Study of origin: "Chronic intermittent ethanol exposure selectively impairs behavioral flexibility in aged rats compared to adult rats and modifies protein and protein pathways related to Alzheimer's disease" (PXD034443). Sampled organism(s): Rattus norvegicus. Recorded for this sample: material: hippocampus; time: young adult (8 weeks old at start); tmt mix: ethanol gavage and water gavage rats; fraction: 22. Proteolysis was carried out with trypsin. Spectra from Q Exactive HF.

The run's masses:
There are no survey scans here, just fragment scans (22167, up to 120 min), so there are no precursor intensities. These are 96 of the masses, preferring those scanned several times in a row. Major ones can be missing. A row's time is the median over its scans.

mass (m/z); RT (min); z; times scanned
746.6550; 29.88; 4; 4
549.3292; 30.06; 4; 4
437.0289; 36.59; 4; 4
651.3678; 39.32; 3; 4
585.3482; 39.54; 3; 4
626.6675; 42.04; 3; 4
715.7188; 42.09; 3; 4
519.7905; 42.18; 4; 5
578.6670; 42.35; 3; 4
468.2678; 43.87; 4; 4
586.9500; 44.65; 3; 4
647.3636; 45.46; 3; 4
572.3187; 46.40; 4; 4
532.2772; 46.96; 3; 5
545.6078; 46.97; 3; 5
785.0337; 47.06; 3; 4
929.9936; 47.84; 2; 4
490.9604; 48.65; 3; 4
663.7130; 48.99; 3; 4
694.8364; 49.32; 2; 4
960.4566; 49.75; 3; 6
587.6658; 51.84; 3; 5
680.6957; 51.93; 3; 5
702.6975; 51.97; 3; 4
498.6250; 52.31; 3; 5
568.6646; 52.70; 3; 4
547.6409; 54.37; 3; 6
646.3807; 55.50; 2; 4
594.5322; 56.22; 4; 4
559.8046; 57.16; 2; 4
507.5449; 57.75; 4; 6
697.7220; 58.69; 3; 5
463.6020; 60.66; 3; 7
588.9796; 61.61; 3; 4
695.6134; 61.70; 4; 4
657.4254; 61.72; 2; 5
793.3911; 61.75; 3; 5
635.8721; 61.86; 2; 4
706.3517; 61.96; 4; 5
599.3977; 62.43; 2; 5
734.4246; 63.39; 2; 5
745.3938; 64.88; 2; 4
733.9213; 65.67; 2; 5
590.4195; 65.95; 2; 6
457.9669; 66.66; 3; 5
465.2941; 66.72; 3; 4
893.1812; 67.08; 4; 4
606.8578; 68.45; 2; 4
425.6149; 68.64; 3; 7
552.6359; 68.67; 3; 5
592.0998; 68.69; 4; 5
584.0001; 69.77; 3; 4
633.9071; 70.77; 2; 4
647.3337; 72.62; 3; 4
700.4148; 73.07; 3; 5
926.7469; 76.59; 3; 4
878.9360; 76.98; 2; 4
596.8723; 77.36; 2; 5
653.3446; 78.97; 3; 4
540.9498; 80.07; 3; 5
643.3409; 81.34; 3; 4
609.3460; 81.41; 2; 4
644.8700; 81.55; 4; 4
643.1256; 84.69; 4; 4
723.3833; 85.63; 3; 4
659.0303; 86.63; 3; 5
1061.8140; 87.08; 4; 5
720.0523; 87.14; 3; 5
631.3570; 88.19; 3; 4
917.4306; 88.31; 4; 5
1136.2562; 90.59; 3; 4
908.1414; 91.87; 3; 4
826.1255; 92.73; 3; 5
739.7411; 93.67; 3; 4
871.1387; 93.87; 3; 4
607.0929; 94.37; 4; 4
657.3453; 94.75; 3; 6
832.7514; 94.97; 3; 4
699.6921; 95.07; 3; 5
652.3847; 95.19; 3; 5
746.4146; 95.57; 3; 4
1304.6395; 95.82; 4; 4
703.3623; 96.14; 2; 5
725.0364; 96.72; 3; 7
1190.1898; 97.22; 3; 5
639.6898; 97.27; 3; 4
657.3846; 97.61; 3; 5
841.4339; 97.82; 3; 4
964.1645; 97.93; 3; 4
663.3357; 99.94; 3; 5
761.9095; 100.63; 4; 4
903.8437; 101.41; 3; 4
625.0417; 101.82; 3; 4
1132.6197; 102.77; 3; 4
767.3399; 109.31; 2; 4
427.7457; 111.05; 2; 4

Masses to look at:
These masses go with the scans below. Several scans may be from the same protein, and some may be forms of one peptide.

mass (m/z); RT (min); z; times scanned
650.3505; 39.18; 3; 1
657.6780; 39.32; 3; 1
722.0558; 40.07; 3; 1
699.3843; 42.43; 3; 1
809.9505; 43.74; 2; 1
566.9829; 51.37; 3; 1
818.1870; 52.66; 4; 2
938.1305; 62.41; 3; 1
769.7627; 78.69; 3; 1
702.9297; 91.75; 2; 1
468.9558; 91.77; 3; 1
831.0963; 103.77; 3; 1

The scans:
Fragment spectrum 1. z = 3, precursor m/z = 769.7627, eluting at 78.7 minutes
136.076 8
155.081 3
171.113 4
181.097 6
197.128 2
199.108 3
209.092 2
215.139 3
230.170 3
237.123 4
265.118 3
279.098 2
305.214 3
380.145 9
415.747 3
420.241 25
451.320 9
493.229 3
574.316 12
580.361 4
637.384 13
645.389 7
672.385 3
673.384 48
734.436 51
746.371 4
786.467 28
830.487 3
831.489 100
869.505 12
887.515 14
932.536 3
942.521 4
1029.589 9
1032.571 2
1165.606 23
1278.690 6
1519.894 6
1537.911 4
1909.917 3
Interpretation: [+304.2071]-DPGVITYDLPTPPGEK[+304.2071] [almost certain]
Source protein: Valine--tRNA ligase (Vars1, Q04462)
Explained peaks:
y1: 451.32
y2: 580.36
y3: 637.38
y4: 734.44
y5: 831.49
y6: 932.54
y7: 1029.59
b1: 420.24
b3: 574.32
b4: 673.38
b5: 786.47
b6: 887.52
b8: 1165.61
b9: 1278.69
b6-H2O: 869.51
b7-H2O: 1032.57
a4: 645.39
internal PG: 155.08
internal PT-CO: 171.11
internal PT-H2O: 181.10
internal IT-H2O: 197.13
internal PT: 199.11
internal IT: 215.14
internal TY-CO: 237.12
internal TY: 265.12
internal YD: 279.10
internal TYD: 380.15
internal ITYD: 493.23
imm Y: 136.08
whole tag: 305.21

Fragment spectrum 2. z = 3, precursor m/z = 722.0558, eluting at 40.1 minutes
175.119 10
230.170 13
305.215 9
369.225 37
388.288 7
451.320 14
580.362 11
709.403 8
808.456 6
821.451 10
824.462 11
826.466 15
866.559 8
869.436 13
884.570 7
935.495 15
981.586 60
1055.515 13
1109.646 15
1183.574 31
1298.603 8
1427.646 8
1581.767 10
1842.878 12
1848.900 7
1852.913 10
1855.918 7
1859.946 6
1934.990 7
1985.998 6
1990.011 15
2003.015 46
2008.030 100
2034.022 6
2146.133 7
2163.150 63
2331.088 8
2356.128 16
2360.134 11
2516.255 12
Interpretation: [+304.2071]-K[+304.2071]EN[+0.9840]QWC[+57.0215]EEK[+304.2071] [almost certain]
Source protein: S-phase kinase-associated protein 1 (Skp1, Q6PEC4)
Explained peaks:
y1: 451.32
y2: 580.36
y3: 709.40
y4: 869.44
y5: 1055.52
y6: 1183.57
y7: 1298.60
y8: 1427.65
b2: 866.56
b3: 981.59
b4: 1109.65
whole tag: 305.22

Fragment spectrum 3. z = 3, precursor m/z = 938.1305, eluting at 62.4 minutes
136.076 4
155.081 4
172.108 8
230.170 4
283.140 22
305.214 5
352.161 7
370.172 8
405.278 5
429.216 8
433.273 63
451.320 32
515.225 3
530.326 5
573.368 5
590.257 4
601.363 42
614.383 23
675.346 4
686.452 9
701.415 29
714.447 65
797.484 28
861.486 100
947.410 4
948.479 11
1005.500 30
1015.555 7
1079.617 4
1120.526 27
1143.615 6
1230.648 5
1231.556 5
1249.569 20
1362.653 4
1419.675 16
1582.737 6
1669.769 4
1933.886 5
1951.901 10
Interpretation: [+304.2071]-QPAIM[+15.9949]PGQSYGLEDGSC[+57.0215]SYK[+304.2071] [almost certain]
Source protein: Heterogeneous nuclear ribonucleoprotein L (Hnrnpl, F1LQ48)
Explained peaks:
y1: 451.32
y2: 614.38
y3: 701.42
y5: 948.48
y6: 1005.50
y7: 1120.53
y8: 1249.57
y9: 1362.65
y10: 1419.68
y11: 1582.74
y12: 1669.77
b1: 433.27
b2: 530.33
b3: 601.36
b4: 714.45
b5: 861.49
b7: 1015.56
b8: 1143.62
b9: 1230.65
y8-H2O: 1231.56
y15-H2O: 1933.89
b5-CH4SO: 797.48
b8-CH4SO: 1079.62
a1: 405.28
a3: 573.37
a4: 686.45
internal PG: 155.08
internal PGQ: 283.14
internal PGQS: 370.17
internal PAIM[+15.9949]: 429.22
internal PGQSYG: 590.26
imm Y: 136.08
whole tag: 305.21

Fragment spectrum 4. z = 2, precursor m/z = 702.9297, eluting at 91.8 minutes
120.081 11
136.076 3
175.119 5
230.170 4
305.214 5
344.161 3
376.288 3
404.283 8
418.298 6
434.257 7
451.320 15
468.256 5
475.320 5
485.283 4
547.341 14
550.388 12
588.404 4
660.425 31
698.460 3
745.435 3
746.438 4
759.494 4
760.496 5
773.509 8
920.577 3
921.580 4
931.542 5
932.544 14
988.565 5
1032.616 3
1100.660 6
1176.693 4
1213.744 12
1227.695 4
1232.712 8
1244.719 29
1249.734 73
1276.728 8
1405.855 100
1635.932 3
Interpretation: [+304.2071]-LLELFPVNR [highly likely]
Source protein: eIF5-mimic protein 1 (Bzw2, Q9WTT7)
Explained peaks:
y1: 175.12
y4: 485.28
y6: 745.44
b1: 418.30
b3: 660.43
b4: 773.51
b5: 920.58
y4-NH3: 468.26
imm F: 120.08
whole tag: 305.21

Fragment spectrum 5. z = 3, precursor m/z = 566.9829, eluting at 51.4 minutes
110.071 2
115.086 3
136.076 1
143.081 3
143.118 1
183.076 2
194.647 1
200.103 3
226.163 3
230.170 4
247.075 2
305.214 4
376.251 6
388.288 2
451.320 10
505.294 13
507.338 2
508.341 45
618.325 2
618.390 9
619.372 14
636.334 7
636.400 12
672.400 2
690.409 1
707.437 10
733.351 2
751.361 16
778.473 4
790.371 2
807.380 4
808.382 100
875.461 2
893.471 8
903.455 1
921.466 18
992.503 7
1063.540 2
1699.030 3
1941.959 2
Interpretation: [+304.2071]-AEMN[+0.9840]GLAAQGK[+304.2071] [almost certain]
Source protein: Fructose-bisphosphate aldolase C (Aldoc, P09117)
Explained peaks:
y1: 451.32
y1++: 226.16
y2: 508.34
y3: 636.40
y4: 707.44
y5: 778.47
b1: 376.25
b2: 505.29
b3: 636.33
b4: 751.36
b5: 808.38
b6: 921.47
b7: 992.50
b8: 1063.54
y3-H2O: 618.39
y3-NH3: 619.37
y4-NH3: 690.41
b3-H2O: 618.33
b4-H2O: 733.35
b5-H2O: 790.37
b6-H2O: 903.46
a6: 893.47
internal AA-CO: 115.09
internal AA: 143.08
internal AQ: 200.10
internal MN[+0.9840]: 247.08
whole tag: 305.21

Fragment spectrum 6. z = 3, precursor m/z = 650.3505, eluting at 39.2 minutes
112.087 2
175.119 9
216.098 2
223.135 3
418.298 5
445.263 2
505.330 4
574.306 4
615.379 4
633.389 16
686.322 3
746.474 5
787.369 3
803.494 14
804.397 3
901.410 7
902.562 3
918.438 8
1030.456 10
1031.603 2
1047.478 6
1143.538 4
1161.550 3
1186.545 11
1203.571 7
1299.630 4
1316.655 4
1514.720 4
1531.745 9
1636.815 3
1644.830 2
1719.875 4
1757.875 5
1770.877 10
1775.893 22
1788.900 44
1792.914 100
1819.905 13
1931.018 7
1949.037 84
Interpretation: [+304.2071]-LSQIGVENTEENRR [almost certain]
Source protein: Fructose-bisphosphate aldolase C (Aldoc, P09117)
Explained peaks:
y1: 175.12
y3: 445.26
y3++: 223.14
y4: 574.31
y6: 804.40
y7: 918.44
y8: 1047.48
y10: 1203.57
y11: 1316.66
y13: 1531.75
b1: 418.30
b2: 505.33
b3: 633.39
b4: 746.47
b5: 803.49
b6: 902.56
b7: 1031.60
y5-NH3: 686.32
y6-NH3: 787.37
y7-NH3: 901.41
y8-NH3: 1030.46
y10-NH3: 1186.55
y11-NH3: 1299.63
y13-NH3: 1514.72
b3-H2O: 615.38
p: 1949.04
imm R-NH3: 112.09

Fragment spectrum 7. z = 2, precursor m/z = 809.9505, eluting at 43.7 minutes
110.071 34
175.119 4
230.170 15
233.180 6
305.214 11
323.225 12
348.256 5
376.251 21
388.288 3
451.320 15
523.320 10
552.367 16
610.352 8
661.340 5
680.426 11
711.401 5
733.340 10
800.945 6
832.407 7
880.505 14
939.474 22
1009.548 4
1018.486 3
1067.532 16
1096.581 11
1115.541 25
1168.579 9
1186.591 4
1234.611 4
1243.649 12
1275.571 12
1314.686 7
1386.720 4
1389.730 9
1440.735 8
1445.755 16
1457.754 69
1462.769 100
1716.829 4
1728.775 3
Interpretation: [+304.2071]-AFSEAEQTK[+304.2071] [almost certain]
Source protein: eIF5-mimic protein 1 (Bzw2, Q9WTT7)
Explained peaks:
y1: 451.32
y2: 552.37
y3: 680.43
y5: 880.51
y6: 1009.55
y7: 1096.58
y8: 1243.65
b1: 376.25
b2: 523.32
b3: 610.35
b6: 939.47
b7: 1067.53
b8: 1168.58
a1: 348.26
p-H2O++: 800.95
whole tag: 305.21

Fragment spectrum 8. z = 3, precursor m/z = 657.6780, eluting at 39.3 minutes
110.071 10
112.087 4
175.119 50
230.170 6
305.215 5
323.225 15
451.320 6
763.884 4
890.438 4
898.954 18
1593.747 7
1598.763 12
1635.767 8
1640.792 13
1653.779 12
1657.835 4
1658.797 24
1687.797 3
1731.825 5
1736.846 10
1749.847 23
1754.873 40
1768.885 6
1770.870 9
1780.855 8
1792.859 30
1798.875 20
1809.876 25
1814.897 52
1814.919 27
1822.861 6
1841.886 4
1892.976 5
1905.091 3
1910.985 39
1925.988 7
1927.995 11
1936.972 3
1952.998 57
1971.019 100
Interpretation: none found

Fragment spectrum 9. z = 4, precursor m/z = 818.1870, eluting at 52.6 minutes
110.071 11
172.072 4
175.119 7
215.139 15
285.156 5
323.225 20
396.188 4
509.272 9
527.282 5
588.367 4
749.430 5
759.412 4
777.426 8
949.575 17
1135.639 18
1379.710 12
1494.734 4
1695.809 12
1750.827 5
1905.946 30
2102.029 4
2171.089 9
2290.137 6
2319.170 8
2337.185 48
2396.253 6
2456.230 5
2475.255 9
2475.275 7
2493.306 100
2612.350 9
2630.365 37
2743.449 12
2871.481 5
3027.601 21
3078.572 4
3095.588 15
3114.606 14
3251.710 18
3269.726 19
Interpretation: [+304.2071]-EIGNLLHPSVPISNDEDADNK[+304.2071]VER [highly likely]
Source protein: Serine--tRNA ligase, cytoplasmic (Sars1, Q6P799)
Explained peaks:
y1: 175.12
y5: 949.58
y7: 1135.64
y9: 1379.71
y10: 1494.73
y12: 1695.81
y14: 1905.95
b23: 3095.59
y17-H2O: 2171.09
b23-NH3: 3078.57
p: 3269.73
internal IGN: 285.16
imm H: 110.07

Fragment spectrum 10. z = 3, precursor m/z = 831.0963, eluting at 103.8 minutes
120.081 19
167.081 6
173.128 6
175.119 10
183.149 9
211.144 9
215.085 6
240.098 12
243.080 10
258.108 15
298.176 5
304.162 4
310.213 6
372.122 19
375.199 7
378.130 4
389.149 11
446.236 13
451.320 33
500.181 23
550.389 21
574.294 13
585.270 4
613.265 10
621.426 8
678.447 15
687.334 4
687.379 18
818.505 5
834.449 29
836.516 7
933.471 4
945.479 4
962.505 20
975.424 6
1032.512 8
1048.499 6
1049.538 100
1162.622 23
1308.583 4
Interpretation: SLPIVFDDFVDMEFGTGAVK[+304.2071] [highly likely]
Source protein: Valine--tRNA ligase (Vars1, Q04462)
Explained peaks:
y1: 451.32
y2: 550.39
y3: 621.43
y4: 678.45
y6: 836.52
b3: 298.18
y6-H2O: 818.51
a2: 173.13
internal PIV: 310.21
internal FDD: 378.13
internal PIVFDD: 687.33
imm F: 120.08

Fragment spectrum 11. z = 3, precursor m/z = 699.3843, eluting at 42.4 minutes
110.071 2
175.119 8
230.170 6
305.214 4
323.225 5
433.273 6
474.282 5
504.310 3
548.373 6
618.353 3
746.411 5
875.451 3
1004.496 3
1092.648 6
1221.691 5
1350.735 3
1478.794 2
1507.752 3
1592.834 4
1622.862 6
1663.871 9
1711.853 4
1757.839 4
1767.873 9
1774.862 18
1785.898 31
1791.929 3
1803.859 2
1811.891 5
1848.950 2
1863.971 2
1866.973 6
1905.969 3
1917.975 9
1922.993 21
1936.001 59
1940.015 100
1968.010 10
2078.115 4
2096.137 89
Interpretation: [+304.2071]-QANQEEGK[+304.2071]EWLR [almost certain]
Source protein: Neuron navigator 3 (Nav3, A0A8I6ANV3)
Explained peaks:
y1: 175.12
y3: 474.28
y6: 1092.65
y7: 1221.69
y8: 1350.74
y9: 1478.79
y10: 1592.83
y11: 1663.87
b1: 433.27
b2: 504.31
b3: 618.35
b4: 746.41
b5: 875.45
b6: 1004.50
b9: 1622.86
b10-NH3: 1791.93
p: 2096.14
whole tag: 305.21

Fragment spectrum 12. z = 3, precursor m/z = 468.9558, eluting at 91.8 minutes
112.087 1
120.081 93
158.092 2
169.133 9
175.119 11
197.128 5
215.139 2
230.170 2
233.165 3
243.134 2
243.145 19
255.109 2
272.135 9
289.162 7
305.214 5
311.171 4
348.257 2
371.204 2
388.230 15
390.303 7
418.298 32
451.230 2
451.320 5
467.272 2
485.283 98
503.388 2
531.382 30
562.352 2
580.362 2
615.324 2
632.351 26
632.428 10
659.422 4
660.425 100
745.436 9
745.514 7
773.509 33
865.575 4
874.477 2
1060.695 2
Same neutral mass as scan 4, in a different charge state and at about the same time. Recurring here: that scan's b1, b3, b4, y1, y4 and y6.
Interpretation: [+304.2071]-LLELFPVNR [almost certain]
Source protein: eIF5-mimic protein 1 (Bzw2, Q9WTT7)
Explained peaks:
y1: 175.12
y2: 289.16
y3: 388.23
y4: 485.28
y4++: 243.15
y5: 632.35
y6: 745.44
y7: 874.48
b1: 418.30
b2: 531.38
b3: 660.43
b4: 773.51
y1-NH3: 158.09
y2-NH3: 272.14
y3-NH3: 371.20
y4-H2O: 467.27
y5-NH3: 615.32
a1: 390.30
a2: 503.39
a3: 632.43
a4: 745.51
internal PV-CO: 169.13
internal PV: 197.13
internal LE-CO: 215.14
internal LE: 243.13
internal PVN: 311.17
imm R-NH3: 112.09
imm F: 120.08
whole tag: 305.21

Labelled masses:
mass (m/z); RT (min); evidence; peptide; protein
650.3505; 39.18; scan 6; [+304.2071]-LSQIGVENTEENRR; Aldoc
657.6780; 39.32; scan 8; unknown; -
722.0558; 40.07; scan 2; [+304.2071]-K[+304.2071]EN[+0.9840]QWC[+57.0215]EEK[+304.2071]; Skp1
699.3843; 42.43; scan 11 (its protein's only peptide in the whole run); [+304.2071]-QANQEEGK[+304.2071]EWLR; Nav3 (rests on one peptide)
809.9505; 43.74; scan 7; [+304.2071]-AFSEAEQTK[+304.2071]; Bzw2
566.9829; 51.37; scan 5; [+304.2071]-AEMN[+0.9840]GLAAQGK[+304.2071]; Aldoc
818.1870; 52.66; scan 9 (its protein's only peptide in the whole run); [+304.2071]-EIGNLLHPSVPISNDEDADNK[+304.2071]VER; Sars1 (rests on one peptide)
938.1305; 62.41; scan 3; [+304.2071]-QPAIM[+15.9949]PGQSYGLEDGSC[+57.0215]SYK[+304.2071]; Hnrnpl
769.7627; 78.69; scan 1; [+304.2071]-DPGVITYDLPTPPGEK[+304.2071]; Vars1
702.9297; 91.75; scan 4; [+304.2071]-LLELFPVNR; Bzw2
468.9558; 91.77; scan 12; [+304.2071]-LLELFPVNR; Bzw2
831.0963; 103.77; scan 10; SLPIVFDDFVDMEFGTGAVK[+304.2071]; Vars1

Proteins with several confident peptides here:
- Scans 1 and 10: 2 peptides of Valine--tRNA ligase (Vars1, Q04462). These scans cover residues 274-289 and 572-591 of its 1264 residues.
- Scans 4, 7 and 12: 2 peptides of eIF5-mimic protein 1 (Bzw2, Q9WTT7). These scans cover residues 142-150 and 216-224 of its 419 residues.
- Scans 5 and 6: 2 peptides of Fructose-bisphosphate aldolase C (Aldoc, P09117). These scans cover residues 44-57 and 332-342 of its 363 residues.